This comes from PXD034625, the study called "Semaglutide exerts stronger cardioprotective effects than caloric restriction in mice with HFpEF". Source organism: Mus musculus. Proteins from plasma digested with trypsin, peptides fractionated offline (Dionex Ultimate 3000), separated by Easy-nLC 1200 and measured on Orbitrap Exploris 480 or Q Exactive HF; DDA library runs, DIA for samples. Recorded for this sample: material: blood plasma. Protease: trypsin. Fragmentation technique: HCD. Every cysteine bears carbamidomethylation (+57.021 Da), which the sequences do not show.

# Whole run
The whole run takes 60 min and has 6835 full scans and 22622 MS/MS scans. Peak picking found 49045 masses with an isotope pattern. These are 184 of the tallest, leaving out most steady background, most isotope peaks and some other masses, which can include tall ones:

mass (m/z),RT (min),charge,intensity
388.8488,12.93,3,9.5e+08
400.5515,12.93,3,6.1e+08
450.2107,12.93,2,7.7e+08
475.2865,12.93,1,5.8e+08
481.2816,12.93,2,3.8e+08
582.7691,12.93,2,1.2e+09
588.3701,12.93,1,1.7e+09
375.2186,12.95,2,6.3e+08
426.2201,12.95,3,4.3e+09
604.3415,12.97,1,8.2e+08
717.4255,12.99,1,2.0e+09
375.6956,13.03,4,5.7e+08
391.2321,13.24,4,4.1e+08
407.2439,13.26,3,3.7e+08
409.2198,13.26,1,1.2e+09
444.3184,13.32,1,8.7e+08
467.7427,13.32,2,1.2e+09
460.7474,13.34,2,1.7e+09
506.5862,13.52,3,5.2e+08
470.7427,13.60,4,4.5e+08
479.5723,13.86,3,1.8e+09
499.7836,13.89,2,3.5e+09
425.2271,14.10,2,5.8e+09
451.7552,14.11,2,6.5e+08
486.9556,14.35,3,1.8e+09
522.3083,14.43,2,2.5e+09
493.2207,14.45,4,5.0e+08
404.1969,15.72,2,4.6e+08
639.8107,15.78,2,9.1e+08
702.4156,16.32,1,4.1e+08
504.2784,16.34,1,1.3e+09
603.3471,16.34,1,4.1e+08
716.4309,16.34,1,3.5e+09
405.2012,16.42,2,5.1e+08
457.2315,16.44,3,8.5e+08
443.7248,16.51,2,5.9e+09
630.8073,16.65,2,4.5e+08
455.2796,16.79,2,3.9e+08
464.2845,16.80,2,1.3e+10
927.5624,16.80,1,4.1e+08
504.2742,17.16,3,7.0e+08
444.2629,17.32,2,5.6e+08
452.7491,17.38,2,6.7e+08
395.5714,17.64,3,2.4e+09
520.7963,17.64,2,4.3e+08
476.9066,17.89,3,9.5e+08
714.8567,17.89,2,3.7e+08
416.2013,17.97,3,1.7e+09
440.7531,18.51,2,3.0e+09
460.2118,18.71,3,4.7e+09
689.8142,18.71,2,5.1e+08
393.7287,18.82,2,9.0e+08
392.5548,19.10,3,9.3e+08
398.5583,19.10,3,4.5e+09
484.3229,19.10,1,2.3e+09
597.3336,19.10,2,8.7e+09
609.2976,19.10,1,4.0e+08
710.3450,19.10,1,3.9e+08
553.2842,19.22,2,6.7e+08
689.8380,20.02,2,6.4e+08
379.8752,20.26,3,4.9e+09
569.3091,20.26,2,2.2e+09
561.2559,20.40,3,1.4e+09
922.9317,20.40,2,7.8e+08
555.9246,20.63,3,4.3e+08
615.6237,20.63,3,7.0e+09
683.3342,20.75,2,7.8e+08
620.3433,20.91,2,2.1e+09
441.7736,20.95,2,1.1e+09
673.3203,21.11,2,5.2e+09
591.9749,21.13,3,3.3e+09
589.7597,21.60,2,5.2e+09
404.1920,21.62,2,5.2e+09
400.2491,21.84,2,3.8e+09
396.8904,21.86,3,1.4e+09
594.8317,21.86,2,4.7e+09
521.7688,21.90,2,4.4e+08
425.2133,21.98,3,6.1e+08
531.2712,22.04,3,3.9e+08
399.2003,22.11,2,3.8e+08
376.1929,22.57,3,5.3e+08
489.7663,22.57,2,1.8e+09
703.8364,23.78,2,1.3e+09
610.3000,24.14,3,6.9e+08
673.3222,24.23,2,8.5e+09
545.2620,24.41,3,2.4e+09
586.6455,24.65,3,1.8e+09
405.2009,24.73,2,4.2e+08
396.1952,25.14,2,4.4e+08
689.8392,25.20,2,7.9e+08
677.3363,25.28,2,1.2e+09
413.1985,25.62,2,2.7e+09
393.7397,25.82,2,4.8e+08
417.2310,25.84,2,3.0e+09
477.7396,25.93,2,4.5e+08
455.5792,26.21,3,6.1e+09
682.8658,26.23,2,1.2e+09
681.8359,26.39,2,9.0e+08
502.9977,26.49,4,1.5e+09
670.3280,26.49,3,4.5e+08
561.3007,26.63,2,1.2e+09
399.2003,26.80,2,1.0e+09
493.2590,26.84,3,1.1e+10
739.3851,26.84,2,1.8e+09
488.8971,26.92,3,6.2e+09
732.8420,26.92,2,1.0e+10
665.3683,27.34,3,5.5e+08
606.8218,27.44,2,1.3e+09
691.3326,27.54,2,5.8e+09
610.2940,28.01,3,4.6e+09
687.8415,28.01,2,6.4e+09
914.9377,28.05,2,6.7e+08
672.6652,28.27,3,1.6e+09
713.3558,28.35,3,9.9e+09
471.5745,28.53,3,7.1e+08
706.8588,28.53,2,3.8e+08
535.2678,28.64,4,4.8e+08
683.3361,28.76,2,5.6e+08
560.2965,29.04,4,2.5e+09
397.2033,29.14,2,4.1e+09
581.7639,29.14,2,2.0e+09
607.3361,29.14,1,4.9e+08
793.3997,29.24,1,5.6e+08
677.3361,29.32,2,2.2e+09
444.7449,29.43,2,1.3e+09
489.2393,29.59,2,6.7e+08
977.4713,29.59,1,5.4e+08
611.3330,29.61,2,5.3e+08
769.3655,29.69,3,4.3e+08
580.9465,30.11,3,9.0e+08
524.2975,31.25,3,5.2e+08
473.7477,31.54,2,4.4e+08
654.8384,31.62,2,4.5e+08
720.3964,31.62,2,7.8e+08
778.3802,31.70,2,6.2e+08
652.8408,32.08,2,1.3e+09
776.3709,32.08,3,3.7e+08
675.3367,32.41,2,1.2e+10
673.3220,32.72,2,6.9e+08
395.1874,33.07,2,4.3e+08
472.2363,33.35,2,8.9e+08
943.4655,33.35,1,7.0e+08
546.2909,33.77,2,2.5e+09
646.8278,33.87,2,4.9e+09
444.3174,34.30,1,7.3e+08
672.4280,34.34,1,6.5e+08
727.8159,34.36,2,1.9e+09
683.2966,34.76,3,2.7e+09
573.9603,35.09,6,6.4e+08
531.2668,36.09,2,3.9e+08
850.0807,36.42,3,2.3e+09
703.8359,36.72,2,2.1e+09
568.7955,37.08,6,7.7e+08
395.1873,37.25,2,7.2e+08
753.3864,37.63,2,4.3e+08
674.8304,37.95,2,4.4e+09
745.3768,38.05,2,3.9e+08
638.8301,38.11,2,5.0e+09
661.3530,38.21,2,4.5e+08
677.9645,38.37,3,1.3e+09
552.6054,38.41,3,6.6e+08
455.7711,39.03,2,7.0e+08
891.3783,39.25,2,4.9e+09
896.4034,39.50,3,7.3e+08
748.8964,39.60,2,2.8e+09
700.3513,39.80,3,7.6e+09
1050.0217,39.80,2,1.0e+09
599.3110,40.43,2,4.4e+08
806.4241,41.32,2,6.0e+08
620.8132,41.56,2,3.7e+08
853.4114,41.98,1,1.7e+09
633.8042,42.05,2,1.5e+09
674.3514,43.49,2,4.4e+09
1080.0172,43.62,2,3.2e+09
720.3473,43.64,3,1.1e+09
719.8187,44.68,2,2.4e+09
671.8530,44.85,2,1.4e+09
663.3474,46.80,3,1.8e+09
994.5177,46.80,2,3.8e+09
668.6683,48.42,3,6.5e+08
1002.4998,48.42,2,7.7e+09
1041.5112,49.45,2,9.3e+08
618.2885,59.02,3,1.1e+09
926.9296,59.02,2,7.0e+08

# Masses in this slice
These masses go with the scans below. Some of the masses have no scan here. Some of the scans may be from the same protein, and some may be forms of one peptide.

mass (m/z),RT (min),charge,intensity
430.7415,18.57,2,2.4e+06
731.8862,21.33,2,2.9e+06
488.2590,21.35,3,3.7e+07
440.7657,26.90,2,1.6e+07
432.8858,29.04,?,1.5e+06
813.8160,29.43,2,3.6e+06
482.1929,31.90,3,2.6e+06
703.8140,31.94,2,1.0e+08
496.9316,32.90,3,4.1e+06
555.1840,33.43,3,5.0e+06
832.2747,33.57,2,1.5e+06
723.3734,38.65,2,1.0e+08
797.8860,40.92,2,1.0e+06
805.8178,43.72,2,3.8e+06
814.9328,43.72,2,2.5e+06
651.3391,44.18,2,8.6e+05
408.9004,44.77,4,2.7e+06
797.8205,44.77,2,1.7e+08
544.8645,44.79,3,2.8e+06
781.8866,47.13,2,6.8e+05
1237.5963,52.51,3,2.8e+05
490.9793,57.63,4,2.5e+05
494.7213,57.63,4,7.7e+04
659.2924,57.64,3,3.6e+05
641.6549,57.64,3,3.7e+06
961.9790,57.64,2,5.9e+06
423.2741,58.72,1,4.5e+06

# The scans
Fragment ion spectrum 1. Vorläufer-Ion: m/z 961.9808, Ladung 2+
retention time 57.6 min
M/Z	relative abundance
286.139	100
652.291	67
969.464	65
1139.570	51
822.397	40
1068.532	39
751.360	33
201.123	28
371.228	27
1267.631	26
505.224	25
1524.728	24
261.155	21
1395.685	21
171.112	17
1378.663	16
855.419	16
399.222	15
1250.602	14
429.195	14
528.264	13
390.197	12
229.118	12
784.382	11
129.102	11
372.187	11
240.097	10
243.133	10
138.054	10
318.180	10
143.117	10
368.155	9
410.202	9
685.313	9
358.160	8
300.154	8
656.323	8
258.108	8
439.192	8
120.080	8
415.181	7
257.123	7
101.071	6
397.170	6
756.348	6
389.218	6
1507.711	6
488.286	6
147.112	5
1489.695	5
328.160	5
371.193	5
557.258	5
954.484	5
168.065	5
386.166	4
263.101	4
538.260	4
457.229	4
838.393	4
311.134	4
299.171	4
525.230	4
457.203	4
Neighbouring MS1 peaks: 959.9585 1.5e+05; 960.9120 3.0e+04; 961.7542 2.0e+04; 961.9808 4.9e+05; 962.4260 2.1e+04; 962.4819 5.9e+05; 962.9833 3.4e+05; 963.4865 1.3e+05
Sequence: VADIEQQAVFAVFDENK
Posterior probability: 99%
Competing matches: none
From: Coagulation factor V (F5, O88783)
Interpreted peaks:
101.071,imm Q
120.080,imm F
129.102,y1-H2O
143.117,a2
147.112,y1
171.112,b2
201.123,internal DI-CO
229.118,internal DI
240.097,internal EQ-H2O
243.133,internal IE
257.123,internal QQ
258.108,internal EQ
261.155,y2
263.101,internal FD
286.139,b3
299.171,internal QAV
300.154,internal ADI
318.180,internal AVF
328.160,internal QQA
358.160,internal DIE
368.155,internal EQQ-H2O
371.193,internal IEQ
371.228,a4
372.187,y3-H2O
386.166,internal EQQ
389.218,internal AVFA
390.197,y3
399.222,b4
429.195,internal ADIE
457.203,internal EQQA
505.224,y4
528.264,b5
652.291,y5
656.323,b6
751.360,y6
784.382,b7
822.397,y7
838.393,b8-NH3
855.419,b8
954.484,b9
969.464,y8
1068.532,y9
1139.570,y10
1250.602,y11-NH3
1267.631,y11
1378.663,y12-NH3
1395.685,y12
1507.711,y13-NH3
1524.728,y13

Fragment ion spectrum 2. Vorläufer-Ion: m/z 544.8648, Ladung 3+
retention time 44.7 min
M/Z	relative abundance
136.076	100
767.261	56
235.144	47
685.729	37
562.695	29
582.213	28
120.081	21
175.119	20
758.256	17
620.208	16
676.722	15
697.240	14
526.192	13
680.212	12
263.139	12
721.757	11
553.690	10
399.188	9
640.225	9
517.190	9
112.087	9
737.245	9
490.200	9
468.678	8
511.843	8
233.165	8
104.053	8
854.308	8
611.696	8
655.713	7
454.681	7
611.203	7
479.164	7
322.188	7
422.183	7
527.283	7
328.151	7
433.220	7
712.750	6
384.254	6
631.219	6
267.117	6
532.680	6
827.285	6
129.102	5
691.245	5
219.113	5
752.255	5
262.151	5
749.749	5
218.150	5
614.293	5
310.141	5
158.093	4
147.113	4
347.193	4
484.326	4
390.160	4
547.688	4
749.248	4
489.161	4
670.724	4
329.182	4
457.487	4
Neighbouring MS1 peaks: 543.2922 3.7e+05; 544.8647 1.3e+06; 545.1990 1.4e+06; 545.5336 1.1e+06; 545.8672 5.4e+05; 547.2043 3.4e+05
Sequence: VYMDFLEDCCSR + a calcium ion in place of two protons (+37.947 Da) (site open)
Posterior probability: 90%
Competing matches: none
From: Afamin (Afm, O89020)
Interpreted peaks:
104.053,imm M
112.087,imm R-NH3
120.081,imm F
136.076,imm Y
158.093,y1-NH3
175.119,y1
235.144,a2
262.151,y2
263.139,b2
422.183,y3
457.487,y10(3+)
489.161,y7(2+)
511.843,y11(3+)
553.690,y8-H2O(2+)
562.695,y8(2+)
582.213,y4
611.203,y9-H2O(2+)
611.696,y9-NH3(2+)
620.208,y9(2+)
676.722,y10-H2O(2+)
680.212,y5-NH3
685.729,y10(2+)
697.240,y5
758.256,y11-H2O(2+)
767.261,y11(2+)

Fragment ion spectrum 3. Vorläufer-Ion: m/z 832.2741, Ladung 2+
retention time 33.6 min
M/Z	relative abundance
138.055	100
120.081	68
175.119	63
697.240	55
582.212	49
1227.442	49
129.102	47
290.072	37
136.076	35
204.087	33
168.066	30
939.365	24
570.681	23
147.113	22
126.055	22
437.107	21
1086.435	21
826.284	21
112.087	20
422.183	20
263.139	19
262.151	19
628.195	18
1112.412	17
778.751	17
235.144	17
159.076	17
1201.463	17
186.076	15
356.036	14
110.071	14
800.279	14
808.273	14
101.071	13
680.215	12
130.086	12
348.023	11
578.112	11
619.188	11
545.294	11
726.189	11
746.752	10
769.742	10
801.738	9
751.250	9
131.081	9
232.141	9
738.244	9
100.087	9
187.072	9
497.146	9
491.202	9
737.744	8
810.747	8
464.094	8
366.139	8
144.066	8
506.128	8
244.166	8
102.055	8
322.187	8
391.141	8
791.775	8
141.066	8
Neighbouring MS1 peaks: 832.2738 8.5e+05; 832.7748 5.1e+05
Against scan 2, the neutral mass is about 30.96 Da heavier. Shared peaks include scan 2's b2, y1, y2, y3, y4 and y5.
Sequence: VYM[+15.9949]DFLEDCCSR and an iron(III) ion in place of three protons (+52.911 Da), position not fixed by the fragments
Posterior probability: 90%
Competing matches: none
From: Afamin (Afm, O89020)
Interpreted peaks:
102.055,imm E
112.087,imm R-NH3
120.081,imm F
136.076,imm Y
175.119,y1
235.144,a2
262.151,y2
263.139,b2
422.183,y3
578.112,b4
582.212,y4
680.215,y5-NH3
697.240,y5
800.279,precursor-CH4SO(2+)
808.273,y6-H2O
826.284,y6
939.365,y7
1086.435,y8

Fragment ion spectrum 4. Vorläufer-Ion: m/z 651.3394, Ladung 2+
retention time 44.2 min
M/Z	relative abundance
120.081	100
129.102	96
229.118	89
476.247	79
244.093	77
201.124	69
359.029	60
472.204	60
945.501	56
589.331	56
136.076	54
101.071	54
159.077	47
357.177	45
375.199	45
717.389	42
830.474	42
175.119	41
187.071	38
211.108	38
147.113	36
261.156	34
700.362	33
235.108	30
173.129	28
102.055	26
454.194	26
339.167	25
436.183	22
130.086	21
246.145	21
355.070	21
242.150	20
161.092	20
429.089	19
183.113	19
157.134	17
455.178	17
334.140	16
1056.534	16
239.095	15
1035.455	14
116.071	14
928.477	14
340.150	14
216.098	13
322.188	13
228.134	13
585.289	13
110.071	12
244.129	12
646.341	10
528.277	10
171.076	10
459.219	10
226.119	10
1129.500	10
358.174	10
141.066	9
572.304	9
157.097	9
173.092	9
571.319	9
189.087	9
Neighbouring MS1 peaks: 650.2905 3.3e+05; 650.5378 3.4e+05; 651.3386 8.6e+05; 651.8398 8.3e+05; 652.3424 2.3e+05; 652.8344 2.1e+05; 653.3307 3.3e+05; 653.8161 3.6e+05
Sequence: [+27.9949]-SLQDLQLTNNK
Posterior probability: 80%
Competing matches: S[+27.9949]LQDLQLTNNK (5%)
Same sequence; the site is what is uncertain.
From: Lumican (Lum, P51885)
Interpreted peaks (best match):
101.071,imm Q
129.102,y1-H2O
130.086,y1-NH3
147.113,y1
201.124,a2
211.108,b2-H2O
216.098,internal TN
229.118,b2
242.150,internal LQ
244.093,internal QD
244.129,y2-NH3
261.156,y2
339.167,b3-H2O
340.150,b3-NH3
357.177,b3
358.174,y3-NH3
375.199,y3
454.194,b4-H2O
455.178,b4-NH3
459.219,y4-NH3
472.204,b4
476.247,y4
528.277,y9-H2O(2+)
571.319,y5-H2O
572.304,y5-NH3
585.289,b5
589.331,y5
700.362,y6-NH3
717.389,y6
830.474,y7
928.477,y8-NH3
945.501,y8
1056.534,y9-NH3

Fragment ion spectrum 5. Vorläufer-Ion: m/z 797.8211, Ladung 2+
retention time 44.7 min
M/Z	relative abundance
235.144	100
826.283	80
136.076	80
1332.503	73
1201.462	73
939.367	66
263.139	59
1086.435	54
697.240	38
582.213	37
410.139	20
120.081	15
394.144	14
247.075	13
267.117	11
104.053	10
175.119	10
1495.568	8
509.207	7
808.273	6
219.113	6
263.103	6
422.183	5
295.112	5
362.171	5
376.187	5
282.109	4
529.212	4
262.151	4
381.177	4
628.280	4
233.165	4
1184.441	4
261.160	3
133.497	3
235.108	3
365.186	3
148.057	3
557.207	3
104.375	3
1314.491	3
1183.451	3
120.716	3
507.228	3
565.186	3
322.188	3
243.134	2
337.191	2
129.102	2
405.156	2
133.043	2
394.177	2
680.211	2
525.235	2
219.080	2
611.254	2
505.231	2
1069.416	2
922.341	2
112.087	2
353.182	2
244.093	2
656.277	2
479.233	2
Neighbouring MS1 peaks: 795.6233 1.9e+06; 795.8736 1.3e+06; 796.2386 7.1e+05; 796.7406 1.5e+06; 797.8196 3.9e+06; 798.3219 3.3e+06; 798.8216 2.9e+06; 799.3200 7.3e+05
Relative to scan 2, the neutral mass is about 37.94 Da lighter. Recurring here: that scan's b2, y1, y2, y3, y4 and y5.
Sequence: VYMDFLEDCCSR
Posterior probability: 99%
Competing matches: none
From: Afamin (Afm, O89020)
Interpreted peaks:
104.053,imm M
112.087,imm R-NH3
120.081,imm F
133.043,imm C(cam)
136.076,imm Y
175.119,y1
219.080,internal MD-CO
233.165,internal FL-CO
235.108,internal DF-CO
235.144,a2
243.134,internal LE
247.075,internal MD
261.160,internal FL
262.151,y2
263.103,internal DF
263.139,b2
267.117,internal YM-CO
295.112,internal YM
376.187,internal DFL
394.144,internal MDF
394.177,b3
405.156,y3-NH3
410.139,internal YMD
422.183,y3
505.231,internal DFLE
507.228,internal MDFL
509.207,b4
557.207,internal YMDF
565.186,y4-NH3
582.213,y4
628.280,a5
656.277,b5
680.211,y5-NH3
697.240,y5
808.273,y6-H2O
826.283,y6
922.341,y7-NH3
939.367,y7
1069.416,y8-NH3
1086.435,y8
1183.451,y9-H2O
1184.441,y9-NH3
1201.462,y9
1314.491,y10-H2O
1332.503,y10
1495.568,y11

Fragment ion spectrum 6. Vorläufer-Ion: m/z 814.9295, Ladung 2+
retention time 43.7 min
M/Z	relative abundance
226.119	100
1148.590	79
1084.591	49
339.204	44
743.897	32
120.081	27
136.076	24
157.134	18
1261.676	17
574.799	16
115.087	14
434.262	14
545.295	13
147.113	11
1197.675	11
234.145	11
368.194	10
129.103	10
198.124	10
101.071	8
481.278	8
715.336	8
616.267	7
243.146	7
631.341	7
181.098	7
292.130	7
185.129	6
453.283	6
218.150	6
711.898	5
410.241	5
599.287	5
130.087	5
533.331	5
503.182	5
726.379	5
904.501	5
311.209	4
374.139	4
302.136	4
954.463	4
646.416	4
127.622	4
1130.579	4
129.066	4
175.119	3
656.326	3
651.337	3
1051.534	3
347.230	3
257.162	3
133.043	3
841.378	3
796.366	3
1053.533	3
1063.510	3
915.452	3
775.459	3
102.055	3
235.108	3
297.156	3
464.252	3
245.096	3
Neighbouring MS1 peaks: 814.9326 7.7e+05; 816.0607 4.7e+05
Sequence: AAPQLPM[+15.9949]EELVSLSK
Posterior probability: 99%
Competing matches: none
From: Afamin (Afm, O89020)
Interpreted peaks:
101.071,imm Q
102.055,imm E
115.087,a2
129.103,y1-H2O
130.087,y1-NH3
147.113,y1
234.145,y2
297.156,internal APQ
339.204,internal PQL
347.230,y3
368.194,b4
374.139,internal PM[+15.9949]E
410.241,internal APQL
434.262,y4
453.283,a5
464.252,b5-NH3
481.278,b5
503.182,internal PM[+15.9949]EE
533.331,y5
574.799,y10(2+)
616.267,internal PM[+15.9949]EEL
631.341,y11(2+)
646.416,y6
711.898,y13-CH4SO(2+)
715.336,internal PM[+15.9949]EELV
743.897,y13(2+)
775.459,y7
904.501,y8
1051.534,y9
1084.591,y10-CH4SO
1130.579,y10-H2O
1148.590,y10
1197.675,y11-CH4SO
1261.676,y11

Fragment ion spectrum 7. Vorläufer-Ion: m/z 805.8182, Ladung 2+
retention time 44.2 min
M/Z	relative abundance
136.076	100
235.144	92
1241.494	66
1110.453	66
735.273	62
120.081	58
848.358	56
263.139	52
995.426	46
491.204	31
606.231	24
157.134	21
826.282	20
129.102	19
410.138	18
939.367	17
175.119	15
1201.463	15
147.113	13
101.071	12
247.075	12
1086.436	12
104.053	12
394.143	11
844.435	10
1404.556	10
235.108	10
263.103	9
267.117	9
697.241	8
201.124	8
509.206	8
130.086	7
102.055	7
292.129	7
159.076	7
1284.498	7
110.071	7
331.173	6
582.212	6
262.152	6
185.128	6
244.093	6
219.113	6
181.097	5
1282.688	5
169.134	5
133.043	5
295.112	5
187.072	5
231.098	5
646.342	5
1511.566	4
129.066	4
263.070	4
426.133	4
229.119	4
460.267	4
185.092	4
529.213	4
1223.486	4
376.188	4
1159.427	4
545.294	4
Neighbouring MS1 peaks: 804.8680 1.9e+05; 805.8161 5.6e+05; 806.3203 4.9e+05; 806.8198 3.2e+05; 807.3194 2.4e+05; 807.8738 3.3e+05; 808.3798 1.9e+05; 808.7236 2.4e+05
Against scan 5, this peptide measures about 15.99 Da heavier. Shared peaks include scan 5's y1, y2, y4, y5, y6, y7, y8 and y9. Moved by the same mass: that scan's y11 to 1511.566.
Sequence: VYM[+15.9949]DFLEDCCSR
Posterior probability: 99%
Competing matches: none
From: Afamin (Afm, O89020)
Interpreted peaks:
102.055,imm E
104.053,imm M
120.081,imm F
133.043,imm C(cam)
136.076,imm Y
175.119,y1
235.144,a2
262.152,y2
263.139,b2
376.188,internal DFL
410.138,internal M[+15.9949]DF
426.133,internal YM[+15.9949]D
582.212,y4
697.241,y5
826.282,y6
939.367,y7
1086.436,y8
1201.463,y9
1284.498,y10-CH4SO
1511.566,y11

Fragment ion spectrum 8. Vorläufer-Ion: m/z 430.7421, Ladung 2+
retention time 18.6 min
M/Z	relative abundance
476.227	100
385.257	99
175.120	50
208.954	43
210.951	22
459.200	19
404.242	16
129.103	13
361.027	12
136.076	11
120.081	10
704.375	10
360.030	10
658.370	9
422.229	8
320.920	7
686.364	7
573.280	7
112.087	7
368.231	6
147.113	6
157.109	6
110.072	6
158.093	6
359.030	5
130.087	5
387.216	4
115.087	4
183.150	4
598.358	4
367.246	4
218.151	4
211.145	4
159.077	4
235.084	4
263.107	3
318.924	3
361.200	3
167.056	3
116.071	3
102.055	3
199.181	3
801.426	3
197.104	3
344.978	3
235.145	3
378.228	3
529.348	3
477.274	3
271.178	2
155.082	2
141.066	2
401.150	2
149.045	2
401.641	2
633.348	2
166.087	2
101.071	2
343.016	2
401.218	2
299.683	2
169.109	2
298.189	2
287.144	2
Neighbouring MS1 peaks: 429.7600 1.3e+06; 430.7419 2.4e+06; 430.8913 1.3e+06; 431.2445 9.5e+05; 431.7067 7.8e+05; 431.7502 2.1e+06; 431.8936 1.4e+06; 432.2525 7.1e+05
Sequence: RGFDPLR
Posterior probability: 98%
Competing matches: none
From: Coagulation factor V (F5, O88783)
Interpreted peaks:
112.087,imm R-NH3
120.081,imm F
157.109,y1-H2O
158.093,y1-NH3
175.120,y1
183.150,internal PL-CO
197.104,b2-NH3
211.145,internal PL
271.178,y2-NH3
287.144,b5(2+)
361.200,b3
367.246,y3-H2O
368.231,y3-NH3
385.257,y3
422.229,precursor-NH3(2+)
459.200,b4-NH3
476.227,b4
573.280,b5
658.370,a6
686.364,b6
704.375,y6

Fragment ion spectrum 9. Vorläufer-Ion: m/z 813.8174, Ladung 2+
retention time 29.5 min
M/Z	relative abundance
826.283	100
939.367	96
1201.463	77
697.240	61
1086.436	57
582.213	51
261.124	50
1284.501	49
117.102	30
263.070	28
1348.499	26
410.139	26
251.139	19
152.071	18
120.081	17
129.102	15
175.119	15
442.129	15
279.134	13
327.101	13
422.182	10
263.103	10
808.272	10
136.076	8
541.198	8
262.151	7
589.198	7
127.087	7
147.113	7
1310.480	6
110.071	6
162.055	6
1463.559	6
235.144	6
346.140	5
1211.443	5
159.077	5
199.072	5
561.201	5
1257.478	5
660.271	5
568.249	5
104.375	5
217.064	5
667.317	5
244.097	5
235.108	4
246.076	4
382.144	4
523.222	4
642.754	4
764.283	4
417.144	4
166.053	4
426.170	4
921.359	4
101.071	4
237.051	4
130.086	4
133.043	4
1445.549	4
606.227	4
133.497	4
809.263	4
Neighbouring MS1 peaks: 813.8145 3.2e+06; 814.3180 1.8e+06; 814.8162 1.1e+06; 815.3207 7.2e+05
Against scan 5, this peptide measures about 31.99 Da heavier. Recurring here: that scan's y2, y3, y4, y5, y6, y7, y8 and y9. Moved by the same mass: scan 5's b3 to 426.170, b4 to 541.198.
Sequence: VYM[+31.9898]DFLEDCCSR
Posterior probability: 90%
Competing matches: none
From: Afamin (Afm, O89020)
Interpreted peaks:
120.081,imm F
133.043,imm C(cam)
136.076,imm Y
175.119,y1
235.108,internal DF-CO
235.144,a2
262.151,y2
263.103,internal DF
327.101,internal YM[+31.9898]
422.182,y3
426.170,b3
442.129,internal YM[+31.9898]D
541.198,b4
582.213,y4
589.198,internal YM[+31.9898]DF
697.240,y5
764.283,y11(2+)
808.272,y6-H2O
809.263,y6-NH3
826.283,y6
921.359,y7-H2O
939.367,y7
1086.436,y8
1201.463,y9

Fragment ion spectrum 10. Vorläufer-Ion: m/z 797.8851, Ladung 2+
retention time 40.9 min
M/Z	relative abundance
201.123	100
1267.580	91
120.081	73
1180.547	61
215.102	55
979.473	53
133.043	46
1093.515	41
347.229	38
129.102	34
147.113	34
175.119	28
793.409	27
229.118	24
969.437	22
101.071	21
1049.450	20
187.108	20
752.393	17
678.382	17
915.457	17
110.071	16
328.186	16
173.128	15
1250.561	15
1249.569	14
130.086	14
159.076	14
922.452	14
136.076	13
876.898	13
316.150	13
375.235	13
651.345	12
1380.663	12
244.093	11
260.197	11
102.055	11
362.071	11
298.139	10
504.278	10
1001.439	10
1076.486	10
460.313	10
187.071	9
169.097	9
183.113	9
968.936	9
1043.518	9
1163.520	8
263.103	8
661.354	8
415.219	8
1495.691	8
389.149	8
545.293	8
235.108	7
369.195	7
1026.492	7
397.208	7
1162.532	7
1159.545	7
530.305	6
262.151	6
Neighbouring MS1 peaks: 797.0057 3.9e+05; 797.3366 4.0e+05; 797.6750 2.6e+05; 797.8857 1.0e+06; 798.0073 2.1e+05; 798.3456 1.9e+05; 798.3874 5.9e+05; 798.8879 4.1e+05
Sequence: VDISSNGEDW[+31.9898]ISLK
Posterior probability: 90%
Competing matches: none
From: Neuropilin-1 (Nrp1, P97333)
Interpreted peaks:
102.055,imm E
129.102,y1-H2O
130.086,y1-NH3
147.113,y1
159.076,internal GE-CO
173.128,internal IS-CO
183.113,internal IS-H2O
187.071,internal GE
187.108,a2
201.123,internal IS
215.102,b2
229.118,internal DI
260.197,y2
298.139,internal DIS-H2O
316.150,internal DIS
328.186,b3
347.229,y3
397.208,b4-H2O
415.219,b4
460.313,y4
661.354,y5-NH3
678.382,y5
793.409,y6
922.452,y7
979.473,y8
1076.486,y9-NH3
1093.515,y9
1162.532,y10-H2O
1163.520,y10-NH3
1180.547,y10
1249.569,y11-H2O
1250.561,y11-NH3
1267.580,y11
1380.663,y12
1495.691,y13

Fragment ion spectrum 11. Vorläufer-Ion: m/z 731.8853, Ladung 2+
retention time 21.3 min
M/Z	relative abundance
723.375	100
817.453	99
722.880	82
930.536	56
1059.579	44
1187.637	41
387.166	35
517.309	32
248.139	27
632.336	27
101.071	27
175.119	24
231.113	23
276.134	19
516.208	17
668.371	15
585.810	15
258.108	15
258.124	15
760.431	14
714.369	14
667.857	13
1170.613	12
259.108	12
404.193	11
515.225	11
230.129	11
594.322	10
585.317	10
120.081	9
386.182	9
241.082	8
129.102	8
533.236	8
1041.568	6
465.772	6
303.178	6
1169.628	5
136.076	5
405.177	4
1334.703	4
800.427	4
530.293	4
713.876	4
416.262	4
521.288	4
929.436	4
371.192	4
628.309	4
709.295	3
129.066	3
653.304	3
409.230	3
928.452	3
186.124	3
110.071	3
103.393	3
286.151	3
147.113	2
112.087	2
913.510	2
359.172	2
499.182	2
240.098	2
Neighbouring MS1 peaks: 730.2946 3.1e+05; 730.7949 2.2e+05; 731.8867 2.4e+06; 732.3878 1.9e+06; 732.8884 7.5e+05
Sequence: QFQELGKDTLQR
Posterior probability: 99%
Competing matches: none
From: Afamin (Afm, O89020)
Interpreted peaks:
101.071,a1
112.087,imm R-NH3
120.081,imm F
175.119,y1
186.124,internal GK
240.098,internal QE-H2O
248.139,a2
258.108,internal QE
258.124,b2-H2O
259.108,b2-NH3
276.134,b2
286.151,y2-NH3
303.178,y2
371.192,internal QEL
386.182,b3-H2O
387.166,b3-NH3
404.193,b3
405.177,internal FQE
409.230,y7(2+)
416.262,y3
465.772,y8(2+)
515.225,b4-H2O
516.208,b4-NH3
517.309,y4
521.288,y9-H2O(2+)
530.293,y9(2+)
533.236,b4
585.317,y10-H2O(2+)
585.810,y10-NH3(2+)
594.322,y10(2+)
628.309,b5-H2O
632.336,y5
667.857,y11(2+)
722.880,precursor-H2O(2+)
723.375,precursor-NH3(2+)
760.431,y6
800.427,y7-NH3
817.453,y7
913.510,y8-NH3
928.452,b8-H2O
929.436,b8-NH3
930.536,y8
1041.568,y9-H2O
1059.579,y9
1169.628,y10-H2O
1170.613,y10-NH3
1187.637,y10
1334.703,y11

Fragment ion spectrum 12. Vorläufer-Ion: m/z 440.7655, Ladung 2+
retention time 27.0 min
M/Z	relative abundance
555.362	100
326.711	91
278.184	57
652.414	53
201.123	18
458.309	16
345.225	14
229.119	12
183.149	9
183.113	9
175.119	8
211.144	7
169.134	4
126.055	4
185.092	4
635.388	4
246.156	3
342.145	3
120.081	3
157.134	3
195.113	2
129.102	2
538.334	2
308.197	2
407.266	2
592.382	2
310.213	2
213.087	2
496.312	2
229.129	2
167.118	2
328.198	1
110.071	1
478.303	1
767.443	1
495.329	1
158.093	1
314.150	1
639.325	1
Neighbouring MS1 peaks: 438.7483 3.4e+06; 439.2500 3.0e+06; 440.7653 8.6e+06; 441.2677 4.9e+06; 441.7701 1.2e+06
Sequence: LDPPIVAR
Posterior probability: 99%
Competing matches: none
From: Coagulation factor V (F5, O88783)
Interpreted peaks:
158.093,y1-NH3
167.118,internal PP-CO
175.119,y1
183.149,internal PI-CO
185.092,internal DP-CO
195.113,internal PP
201.123,a2
211.144,internal PI
213.087,internal DP
229.119,b2
229.129,y2-NH3
246.156,y2
278.184,y5(2+)
308.197,internal PPI
310.213,internal PIV
326.711,y6(2+)
328.198,y3-NH3
345.225,y3
407.266,internal PPIV
458.309,y4
478.303,internal PPIVA
538.334,y5-NH3
555.362,y5
652.414,y6
767.443,y7

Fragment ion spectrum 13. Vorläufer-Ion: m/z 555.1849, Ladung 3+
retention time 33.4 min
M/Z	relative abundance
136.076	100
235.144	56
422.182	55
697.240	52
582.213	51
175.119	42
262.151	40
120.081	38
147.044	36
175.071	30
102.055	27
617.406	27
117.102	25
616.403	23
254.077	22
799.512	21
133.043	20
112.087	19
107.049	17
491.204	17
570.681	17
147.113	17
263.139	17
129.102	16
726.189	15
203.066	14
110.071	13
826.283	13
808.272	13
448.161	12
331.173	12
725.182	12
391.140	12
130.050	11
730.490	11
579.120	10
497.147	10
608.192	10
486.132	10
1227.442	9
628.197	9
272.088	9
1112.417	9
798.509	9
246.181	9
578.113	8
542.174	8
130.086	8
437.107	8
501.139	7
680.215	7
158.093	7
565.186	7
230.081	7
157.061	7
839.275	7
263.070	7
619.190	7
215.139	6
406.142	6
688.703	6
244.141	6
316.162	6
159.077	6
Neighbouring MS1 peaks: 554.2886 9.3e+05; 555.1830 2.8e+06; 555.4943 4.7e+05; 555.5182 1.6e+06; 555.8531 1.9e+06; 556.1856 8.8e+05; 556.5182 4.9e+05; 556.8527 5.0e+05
Same neutral mass as scan 3, at another charge and at about the same time. The peaks in common include scan 3's b2, b4, y1, y2, y3, y4, y5 and y6.
Sequence: VYM[+15.9949]DFLEDCCSR and an iron(III) ion in place of three protons (+52.911 Da), position not fixed by the fragments
Posterior probability: 90%
Competing matches: none
From: Afamin (Afm, O89020)
Interpreted peaks:
102.055,imm E
112.087,imm R-NH3
120.081,imm F
133.043,imm C(cam)
136.076,imm Y
158.093,y1-NH3
175.119,y1
235.144,a2
244.141,y2-H2O
262.151,y2
263.139,b2
422.182,y3
565.186,y4-NH3
578.113,b4
582.213,y4
680.215,y5-NH3
697.240,y5
725.182,b5
808.272,y6-H2O
826.283,y6

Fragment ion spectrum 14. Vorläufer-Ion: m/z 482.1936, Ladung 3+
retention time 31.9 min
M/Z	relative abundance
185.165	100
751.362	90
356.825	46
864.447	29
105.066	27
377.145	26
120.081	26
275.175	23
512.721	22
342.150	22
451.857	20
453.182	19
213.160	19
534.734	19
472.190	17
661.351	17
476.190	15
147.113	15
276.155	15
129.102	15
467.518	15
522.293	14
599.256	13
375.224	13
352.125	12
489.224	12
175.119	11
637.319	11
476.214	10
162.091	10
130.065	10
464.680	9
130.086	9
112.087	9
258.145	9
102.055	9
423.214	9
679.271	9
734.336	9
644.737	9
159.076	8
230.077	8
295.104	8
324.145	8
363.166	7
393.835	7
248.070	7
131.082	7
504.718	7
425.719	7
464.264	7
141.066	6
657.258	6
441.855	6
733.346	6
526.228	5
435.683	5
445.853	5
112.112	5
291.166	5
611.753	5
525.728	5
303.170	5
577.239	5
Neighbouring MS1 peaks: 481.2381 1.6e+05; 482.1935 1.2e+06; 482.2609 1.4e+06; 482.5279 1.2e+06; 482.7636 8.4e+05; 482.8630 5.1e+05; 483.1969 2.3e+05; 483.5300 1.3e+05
Sequence: none found

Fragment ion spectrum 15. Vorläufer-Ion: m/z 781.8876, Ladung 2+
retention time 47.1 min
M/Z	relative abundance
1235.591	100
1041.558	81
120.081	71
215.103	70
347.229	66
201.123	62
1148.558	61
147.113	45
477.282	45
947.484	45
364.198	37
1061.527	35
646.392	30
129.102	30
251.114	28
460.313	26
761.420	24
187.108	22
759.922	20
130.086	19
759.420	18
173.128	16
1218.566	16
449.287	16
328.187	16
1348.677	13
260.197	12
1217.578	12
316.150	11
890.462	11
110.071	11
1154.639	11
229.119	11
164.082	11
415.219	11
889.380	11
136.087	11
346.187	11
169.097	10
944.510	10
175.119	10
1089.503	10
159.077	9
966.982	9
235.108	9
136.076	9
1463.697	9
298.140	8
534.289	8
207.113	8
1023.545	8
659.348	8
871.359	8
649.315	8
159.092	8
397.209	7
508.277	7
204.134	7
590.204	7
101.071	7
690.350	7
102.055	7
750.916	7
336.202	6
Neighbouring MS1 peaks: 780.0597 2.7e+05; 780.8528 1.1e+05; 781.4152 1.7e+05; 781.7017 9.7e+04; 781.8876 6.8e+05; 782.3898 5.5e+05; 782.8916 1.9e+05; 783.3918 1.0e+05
Against scan 10, the neutral mass is about 31.99 Da lighter. The peaks in common include scan 10's b2, b3, b4, y1, y2, y3 and y4. Shifted by that mass: that scan's y5 to 646.392, y6 to 761.420, y7 to 890.462, y8 to 947.484, y9 to 1061.527.
Sequence: VDISSNGEDWISLK
Posterior probability: 99%
Competing matches: none
From: Neuropilin-1 (Nrp1, P97333)
Interpreted peaks:
102.055,imm E
129.102,y1-H2O
130.086,y1-NH3
147.113,y1
159.092,imm W
173.128,internal IS-CO
187.108,a2
201.123,internal IS
215.103,b2
229.119,internal DI
260.197,y2
298.140,internal DIS-H2O
316.150,internal DIS
328.187,b3
347.229,y3
397.209,b4-H2O
415.219,b4
460.313,y4
646.392,y5
761.420,y6
890.462,y7
947.484,y8
1061.527,y9
1148.558,y10
1217.578,y11-H2O
1218.566,y11-NH3
1235.591,y11
1348.677,y12
1463.697,y13

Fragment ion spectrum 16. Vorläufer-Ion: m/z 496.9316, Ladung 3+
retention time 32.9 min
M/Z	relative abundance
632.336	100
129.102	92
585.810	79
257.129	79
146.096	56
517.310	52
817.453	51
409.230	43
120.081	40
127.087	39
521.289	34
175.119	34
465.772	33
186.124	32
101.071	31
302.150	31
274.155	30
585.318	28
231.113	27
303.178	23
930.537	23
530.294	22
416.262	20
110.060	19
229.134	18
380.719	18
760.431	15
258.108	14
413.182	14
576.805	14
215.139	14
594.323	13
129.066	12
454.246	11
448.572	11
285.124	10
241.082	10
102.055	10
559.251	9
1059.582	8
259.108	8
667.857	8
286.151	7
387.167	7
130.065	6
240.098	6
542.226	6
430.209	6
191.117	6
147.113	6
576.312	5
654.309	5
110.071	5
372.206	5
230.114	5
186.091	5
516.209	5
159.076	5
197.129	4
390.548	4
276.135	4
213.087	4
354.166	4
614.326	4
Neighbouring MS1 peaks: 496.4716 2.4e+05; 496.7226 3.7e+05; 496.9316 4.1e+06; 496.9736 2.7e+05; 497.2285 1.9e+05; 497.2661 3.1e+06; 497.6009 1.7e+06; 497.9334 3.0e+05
Against scan 11, the neutral mass is about 26.02 Da heavier. The peaks in common include that scan's y7, y7(2+), y8, y8(2+), y9, y9(2+), y10(2+) and y11(2+). Shifted by that mass: scan 11's b2 to 302.150, b3 to 430.209, b4 to 559.251.
Sequence: [+26.0157]-QFQELGKDTLQR
Posterior probability: 80%
Competing matches: none
From: Afamin (Afm, O89020), if the peptide is right
Interpreted peaks:
101.071,imm Q
102.055,imm E
120.081,imm F
127.087,a1
175.119,y1
186.124,internal GK
197.129,internal TL-H2O
215.139,internal TL
230.114,internal QE-CO
240.098,internal QE-H2O
258.108,internal QE
274.155,a2
276.135,internal FQ
285.124,b2-NH3
286.151,y2-NH3
302.150,b2
303.178,y2
372.206,y6-NH3(2+)
380.719,y6(2+)
409.230,y7(2+)
413.182,b3-NH3
416.262,y3
430.209,b3
465.772,y8(2+)
517.310,y4
521.289,y9-H2O(2+)
530.294,y9(2+)
542.226,b4-NH3
559.251,b4
585.318,y10-H2O(2+)
585.810,y10-NH3(2+)
594.323,y10(2+)
614.326,y5-H2O
632.336,y5
667.857,y11(2+)
760.431,y6
817.453,y7
930.537,y8
1059.582,y9

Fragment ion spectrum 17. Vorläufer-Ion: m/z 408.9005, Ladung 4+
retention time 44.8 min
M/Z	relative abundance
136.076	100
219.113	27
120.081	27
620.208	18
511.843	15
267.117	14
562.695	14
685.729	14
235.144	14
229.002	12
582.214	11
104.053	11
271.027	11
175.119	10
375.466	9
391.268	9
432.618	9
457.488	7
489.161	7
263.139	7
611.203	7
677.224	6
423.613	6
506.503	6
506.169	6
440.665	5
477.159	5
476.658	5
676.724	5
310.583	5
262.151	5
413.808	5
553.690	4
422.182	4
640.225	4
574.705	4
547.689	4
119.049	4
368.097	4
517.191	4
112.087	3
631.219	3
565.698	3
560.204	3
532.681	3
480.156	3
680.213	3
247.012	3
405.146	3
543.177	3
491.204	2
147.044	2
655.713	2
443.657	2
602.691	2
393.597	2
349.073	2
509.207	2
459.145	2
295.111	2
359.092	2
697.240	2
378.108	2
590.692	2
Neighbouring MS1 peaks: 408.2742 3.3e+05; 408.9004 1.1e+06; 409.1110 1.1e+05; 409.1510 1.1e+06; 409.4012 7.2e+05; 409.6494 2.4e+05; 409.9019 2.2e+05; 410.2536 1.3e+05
The same neutral mass as scan 2, in a different charge state and at about the same time. A modification may sit on another residue here, which would move the fragments between the two sites. Recurring here: that scan's y1, y2, y3, y4, y7(2+), y8(2+), y9(2+) and y10(2+).
Sequence: VYMDFLEDCCSR with a calcium ion in place of two protons (+37.947 Da); the site is not settled
Posterior probability: 90%
Competing matches: none
From: Afamin (Afm, O89020)
Interpreted peaks:
104.053,imm M
112.087,imm R-NH3
120.081,imm F
136.076,imm Y
175.119,y1
235.144,a2
262.151,y2
263.139,b2
267.117,internal YM-CO
295.111,internal YM
359.092,y5-H2O(2+)
368.097,y5(2+)
422.182,y3
423.613,y6-H2O(2+)
432.618,y6(2+)
480.156,y7-H2O(2+)
489.161,y7(2+)
509.207,b4
543.177,internal FLED[+37.9469]
553.690,y8-H2O(2+)
562.695,y8(2+)
582.214,y4
611.203,y9-H2O(2+)
620.208,y9(2+)
676.724,y10-H2O(2+)
677.224,y10-H2O(2+) isotope
685.729,y10(2+)

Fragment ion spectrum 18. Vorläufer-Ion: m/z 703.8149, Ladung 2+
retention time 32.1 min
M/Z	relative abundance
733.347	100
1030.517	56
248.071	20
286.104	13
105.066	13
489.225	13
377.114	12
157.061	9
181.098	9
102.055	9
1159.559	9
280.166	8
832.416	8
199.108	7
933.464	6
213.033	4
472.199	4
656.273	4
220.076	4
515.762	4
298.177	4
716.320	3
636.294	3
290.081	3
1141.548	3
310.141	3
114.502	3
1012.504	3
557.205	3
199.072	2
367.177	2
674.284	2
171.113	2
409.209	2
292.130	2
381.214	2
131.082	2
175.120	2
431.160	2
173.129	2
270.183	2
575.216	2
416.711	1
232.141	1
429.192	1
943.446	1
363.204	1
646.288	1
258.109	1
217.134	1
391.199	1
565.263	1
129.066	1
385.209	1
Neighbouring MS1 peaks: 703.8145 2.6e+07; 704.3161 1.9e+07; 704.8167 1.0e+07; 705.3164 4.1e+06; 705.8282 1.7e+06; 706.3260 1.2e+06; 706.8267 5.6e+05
Sequence: SCEPTVPFPCGR
Posterior probability: 99%
Competing matches: none
From: Coagulation factor IX (F9, P16294)
Interpreted peaks:
102.055,imm E
171.113,internal PT-CO
175.120,y1
181.098,internal PT-H2O
199.108,internal PT
220.076,a2
232.141,y2
248.071,b2
280.166,internal PTV-H2O
290.081,internal CE
298.177,internal PTV
367.177,y6(2+)
377.114,b3
416.711,y7(2+)
472.199,y4-NH3
489.225,y4
515.762,y9(2+)
557.205,b5-H2O
575.216,b5
636.294,y5
646.288,a6
656.273,b6-H2O
674.284,b6
716.320,y6-NH3
733.347,y6
832.416,y7
933.464,y8
1012.504,y9-H2O
1030.517,y9
1141.548,y10-H2O
1159.559,y10

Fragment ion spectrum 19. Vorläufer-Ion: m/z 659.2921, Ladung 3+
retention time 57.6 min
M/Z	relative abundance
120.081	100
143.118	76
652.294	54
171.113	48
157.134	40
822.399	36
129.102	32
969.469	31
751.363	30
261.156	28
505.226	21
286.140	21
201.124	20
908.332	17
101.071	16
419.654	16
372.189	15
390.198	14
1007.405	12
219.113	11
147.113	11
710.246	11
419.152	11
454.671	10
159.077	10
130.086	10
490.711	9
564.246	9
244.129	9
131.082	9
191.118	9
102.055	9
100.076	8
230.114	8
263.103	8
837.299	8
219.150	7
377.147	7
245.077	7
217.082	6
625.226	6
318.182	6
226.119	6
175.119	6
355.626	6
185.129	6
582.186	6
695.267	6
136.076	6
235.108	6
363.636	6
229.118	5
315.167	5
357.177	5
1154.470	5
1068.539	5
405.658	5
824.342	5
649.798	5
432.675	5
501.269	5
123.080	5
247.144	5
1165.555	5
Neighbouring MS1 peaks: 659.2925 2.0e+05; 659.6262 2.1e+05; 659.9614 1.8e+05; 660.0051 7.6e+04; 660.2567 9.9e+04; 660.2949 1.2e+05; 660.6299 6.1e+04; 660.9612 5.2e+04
Compared with scan 1, the neutral mass is about 52.91 Da heavier. Recurring here: that scan's y2, y3, y4, y5, y6, y7, y8 and y9. Shifted by that mass: that scan's b7 to 837.299, b8 to 908.332, b9 to 1007.405.
Sequence: VADIEQQAVFAVFDENK, carrying an iron(III) ion in place of three protons (+52.911 Da) at an undetermined site
Posterior probability: 90%
Competing matches: none
From: Coagulation factor V (F5, O88783)
Interpreted peaks:
101.071,imm Q
102.055,imm E
120.081,imm F
129.102,y1-H2O
130.086,y1-NH3
131.082,y2(2+)
143.118,a2
147.113,y1
171.113,b2
191.118,internal FA-CO
201.124,internal DI-CO
217.082,internal DE-CO
219.113,internal FA
219.150,internal VF-CO
229.118,internal DI
235.108,internal FD-CO
244.129,y2-NH3
245.077,internal DE
247.144,internal VF
261.156,y2
263.103,internal FD
286.140,b3
318.182,internal AVF
372.189,y3-H2O
390.198,y3
505.226,y4
564.246,y14(3+)
652.294,y5
751.363,y6
822.399,y7
837.299,b7
908.332,b8
969.469,y8
1007.405,b9
1068.539,y9
1154.470,b10

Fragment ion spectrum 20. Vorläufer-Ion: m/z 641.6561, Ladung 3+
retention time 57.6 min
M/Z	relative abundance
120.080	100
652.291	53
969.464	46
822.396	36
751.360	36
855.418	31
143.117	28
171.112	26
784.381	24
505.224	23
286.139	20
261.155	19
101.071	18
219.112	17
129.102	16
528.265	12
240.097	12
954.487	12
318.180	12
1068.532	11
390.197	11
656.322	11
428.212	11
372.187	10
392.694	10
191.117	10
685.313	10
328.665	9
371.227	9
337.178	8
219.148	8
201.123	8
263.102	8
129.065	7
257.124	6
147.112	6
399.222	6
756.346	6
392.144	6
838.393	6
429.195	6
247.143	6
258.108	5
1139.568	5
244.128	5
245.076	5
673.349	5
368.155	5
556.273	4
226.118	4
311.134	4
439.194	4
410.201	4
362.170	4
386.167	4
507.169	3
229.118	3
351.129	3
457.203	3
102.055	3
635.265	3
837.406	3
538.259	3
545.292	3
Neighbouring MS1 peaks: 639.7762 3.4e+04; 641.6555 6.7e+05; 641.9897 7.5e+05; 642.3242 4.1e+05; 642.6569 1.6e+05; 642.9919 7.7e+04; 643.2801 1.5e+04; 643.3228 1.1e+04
Same neutral mass as scan 1, at another charge and at about the same time. The peaks in common include scan 1's y3, y4, y5, y6, y7, y8, y9 and y10.
Sequence: VADIEQQAVFAVFDENK
Posterior probability: 99%
Competing matches: none
From: Coagulation factor V (F5, O88783)
Interpreted peaks:
101.071,imm Q
102.055,imm E
120.080,imm F
129.102,y1-H2O
143.117,a2
147.112,y1
171.112,b2
191.117,internal FA-CO
201.123,internal DI-CO
219.112,internal FA
219.148,internal VF-CO
229.118,internal DI
240.097,internal EQ-H2O
244.128,y2-NH3
245.076,internal DE
247.143,internal VF
257.124,internal QQ
258.108,internal EQ
261.155,y2
263.102,internal FD
286.139,b3
318.180,internal AVF
362.170,internal VFD
368.155,internal EQQ-H2O
371.227,a4
372.187,y3-H2O
386.167,internal EQQ
390.197,y3
392.144,internal FDE
399.222,b4
429.195,internal ADIE
457.203,internal EQQA
505.224,y4
528.265,b5
635.265,y5-NH3
652.291,y5
656.322,b6
751.360,y6
784.381,b7
822.396,y7
837.406,b8-H2O
838.393,b8-NH3
855.418,b8
954.487,b9
969.464,y8
1068.532,y9
1139.568,y10

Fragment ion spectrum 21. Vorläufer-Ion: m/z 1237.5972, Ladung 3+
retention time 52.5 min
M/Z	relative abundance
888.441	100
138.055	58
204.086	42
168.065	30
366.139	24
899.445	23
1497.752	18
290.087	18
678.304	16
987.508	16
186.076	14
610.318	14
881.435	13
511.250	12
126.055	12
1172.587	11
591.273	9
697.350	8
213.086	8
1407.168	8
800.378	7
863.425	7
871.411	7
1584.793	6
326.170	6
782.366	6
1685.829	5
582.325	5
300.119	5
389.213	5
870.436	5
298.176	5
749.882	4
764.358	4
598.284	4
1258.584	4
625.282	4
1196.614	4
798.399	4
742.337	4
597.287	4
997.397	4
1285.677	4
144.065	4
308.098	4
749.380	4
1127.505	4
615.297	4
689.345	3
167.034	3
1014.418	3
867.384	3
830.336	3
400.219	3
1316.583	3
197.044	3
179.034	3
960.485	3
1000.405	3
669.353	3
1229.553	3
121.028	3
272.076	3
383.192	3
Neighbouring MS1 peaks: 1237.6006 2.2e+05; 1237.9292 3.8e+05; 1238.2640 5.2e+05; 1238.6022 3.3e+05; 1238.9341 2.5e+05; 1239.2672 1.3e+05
Sequence: TTSPDLGQVPLSPDDNQM[+15.9949]ITSPDLGQVPLSSDNQK
Posterior probability: 90%
Competing matches: none
From: Coagulation factor V (F5, O88783)
Interpreted peaks:
213.086,internal PD
298.176,internal PLS
300.119,internal SPD
326.170,internal PDL
383.192,internal PDLG
389.213,y3
511.250,internal PDLGQ
591.273,y5
597.287,b6-H2O
610.318,internal PDLGQV
615.297,b6
625.282,internal PLSPDD
678.304,y6
749.380,y14(2+)
749.882,y14(2+) isotope
782.366,b8-H2O
800.378,b8
870.436,y8-H2O
871.411,y8-NH3
881.435,b9-H2O
888.441,y8
899.445,b9
987.508,y9
1172.587,y11
1196.614,b12
1285.677,y12
1497.752,y14
1584.793,y15
1685.829,y16

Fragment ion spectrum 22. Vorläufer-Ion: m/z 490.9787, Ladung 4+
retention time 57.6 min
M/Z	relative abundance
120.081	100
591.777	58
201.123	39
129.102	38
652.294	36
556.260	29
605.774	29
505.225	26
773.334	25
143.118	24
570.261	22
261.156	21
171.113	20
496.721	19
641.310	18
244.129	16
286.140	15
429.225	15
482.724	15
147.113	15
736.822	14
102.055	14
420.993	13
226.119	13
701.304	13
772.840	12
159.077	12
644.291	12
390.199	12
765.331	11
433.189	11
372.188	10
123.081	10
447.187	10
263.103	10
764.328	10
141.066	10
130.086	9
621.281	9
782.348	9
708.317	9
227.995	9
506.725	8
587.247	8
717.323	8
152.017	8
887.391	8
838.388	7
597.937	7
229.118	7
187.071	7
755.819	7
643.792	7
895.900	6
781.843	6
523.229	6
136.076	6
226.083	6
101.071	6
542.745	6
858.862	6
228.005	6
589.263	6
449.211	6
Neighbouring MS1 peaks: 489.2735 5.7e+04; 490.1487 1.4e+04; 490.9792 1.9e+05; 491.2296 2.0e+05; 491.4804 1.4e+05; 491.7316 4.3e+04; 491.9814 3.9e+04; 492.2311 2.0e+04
Sequence: unknown

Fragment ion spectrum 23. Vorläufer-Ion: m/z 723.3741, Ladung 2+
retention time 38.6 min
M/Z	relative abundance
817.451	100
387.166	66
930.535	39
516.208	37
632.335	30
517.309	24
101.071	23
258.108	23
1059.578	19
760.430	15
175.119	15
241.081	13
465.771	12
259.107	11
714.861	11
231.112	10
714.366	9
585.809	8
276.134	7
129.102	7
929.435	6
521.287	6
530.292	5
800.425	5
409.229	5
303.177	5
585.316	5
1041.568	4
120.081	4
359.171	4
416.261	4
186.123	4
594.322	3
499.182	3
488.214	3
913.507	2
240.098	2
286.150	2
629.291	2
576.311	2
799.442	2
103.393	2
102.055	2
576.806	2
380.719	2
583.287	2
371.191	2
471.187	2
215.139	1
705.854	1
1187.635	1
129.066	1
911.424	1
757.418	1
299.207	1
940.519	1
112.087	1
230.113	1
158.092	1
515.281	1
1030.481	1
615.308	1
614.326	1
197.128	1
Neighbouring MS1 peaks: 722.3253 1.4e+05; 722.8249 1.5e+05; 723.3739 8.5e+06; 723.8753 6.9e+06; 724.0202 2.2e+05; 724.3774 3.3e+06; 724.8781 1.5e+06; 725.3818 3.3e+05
Compared with scan 11, the neutral mass is about 17.02 Da lighter. The peaks in common include scan 11's y7, y7(2+), y8, y8(2+), y9, y9(2+), y10 and y10(2+). Shifted by that mass: that scan's b2 to 259.107, b3 to 387.166, b4 to 516.208.
Sequence: [-17.0265]-QFQELGKDTLQR
Posterior probability: 99%
Competing matches: none
From: Afamin (Afm, O89020)
Interpreted peaks:
101.071,imm Q
102.055,imm E
112.087,imm R-NH3
120.081,imm F
158.092,y1-NH3
175.119,y1
186.123,internal GK
197.128,internal TL-H2O
215.139,internal TL
230.113,internal QE-CO
231.112,a2
240.098,internal QE-H2O
258.108,internal QE
259.107,b2
276.134,internal FQ
286.150,y2-NH3
299.207,internal LGK
303.177,y2
359.171,a3
371.191,internal QEL
380.719,y6(2+)
387.166,b3
409.229,y7(2+)
416.261,y3
465.771,y8(2+)
488.214,a4
499.182,b4-NH3
516.208,b4
517.309,y4
521.287,y9-H2O(2+)
530.292,y9(2+)
585.316,y10-H2O(2+)
585.809,y10-NH3(2+)
594.322,y10(2+)
614.326,y5-H2O
615.308,y5-NH3
629.291,b5
632.335,y5
714.366,precursor-H2O(2+)
714.861,precursor-NH3(2+)
760.430,y6
799.442,y7-H2O
800.425,y7-NH3
817.451,y7
911.424,b8-H2O
913.507,y8-NH3
929.435,b8
930.535,y8
1030.481,b9
1041.568,y9-H2O
1059.578,y9
1187.635,y10

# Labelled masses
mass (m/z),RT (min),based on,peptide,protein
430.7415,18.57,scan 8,RGFDPLR,F5
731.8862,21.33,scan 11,QFQELGKDTLQR,Afm
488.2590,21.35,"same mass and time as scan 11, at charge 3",QFQELGKDTLQR,Afm
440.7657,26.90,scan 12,LDPPIVAR,F5
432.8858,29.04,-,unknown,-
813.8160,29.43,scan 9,VYM[+31.9898]DFLEDCCSR,Afm
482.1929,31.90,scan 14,unknown,-
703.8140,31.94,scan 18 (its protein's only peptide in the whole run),SCEPTVPFPCGR,F9 (rests on one peptide)
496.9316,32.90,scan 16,[+26.0157]-QFQELGKDTLQR (uncertain),"Afm, if the peptide is right"
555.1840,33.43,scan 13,"VYM[+15.9949]DFLEDCCSR and an iron(III) ion in place of three protons (+52.911 Da), position not fixed by the fragments",Afm
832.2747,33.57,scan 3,VYM[+15.9949]DFLEDCCSR + an iron(III) ion in place of three protons (+52.911 Da) (site open),Afm
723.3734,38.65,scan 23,[-17.0265]-QFQELGKDTLQR,Afm
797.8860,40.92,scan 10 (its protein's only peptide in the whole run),VDISSNGEDW[+31.9898]ISLK,Nrp1 (rests on one peptide)
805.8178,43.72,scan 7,VYM[+15.9949]DFLEDCCSR,Afm
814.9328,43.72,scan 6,AAPQLPM[+15.9949]EELVSLSK,Afm
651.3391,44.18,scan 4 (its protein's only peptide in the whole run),[+27.9949]-SLQDLQLTNNK (site uncertain),Lum (rests on one peptide)
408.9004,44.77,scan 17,"VYMDFLEDCCSR and a calcium ion in place of two protons (+37.947 Da), position not fixed by the fragments",Afm
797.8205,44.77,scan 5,VYMDFLEDCCSR,Afm
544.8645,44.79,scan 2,VYMDFLEDCCSR with a calcium ion in place of two protons (+37.947 Da); the site is not settled,Afm
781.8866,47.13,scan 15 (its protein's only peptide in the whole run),VDISSNGEDWISLK,Nrp1 (rests on one peptide)
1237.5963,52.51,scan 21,TTSPDLGQVPLSPDDNQM[+15.9949]ITSPDLGQVPLSSDNQK,F5
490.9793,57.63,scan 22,unknown,-
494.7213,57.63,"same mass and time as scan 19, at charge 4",VADIEQQAVFAVFDENK + an iron(III) ion in place of three protons (+52.911 Da) (site open),F5
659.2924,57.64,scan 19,"VADIEQQAVFAVFDENK, carrying an iron(III) ion in place of three protons (+52.911 Da) at an undetermined site",F5
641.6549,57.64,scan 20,VADIEQQAVFAVFDENK,F5
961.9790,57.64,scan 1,VADIEQQAVFAVFDENK,F5
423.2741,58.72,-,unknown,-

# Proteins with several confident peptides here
- Scans 1, 8, 12, 19, 20 and 21: 4 peptides of Coagulation factor V (F5, O88783). These scans cover residues 537-553, 1029-1035, 1265-1299 and 1991-1998 of its 2183 residues.
- Scans 2, 3, 5, 6, 7, 9, 11, 13, 17 and 23: 3 peptides of Afamin (Afm, O89020). These scans cover residues 376-387, 418-429 and 438-452 of its 608 residues. Scan 16 may belong here too.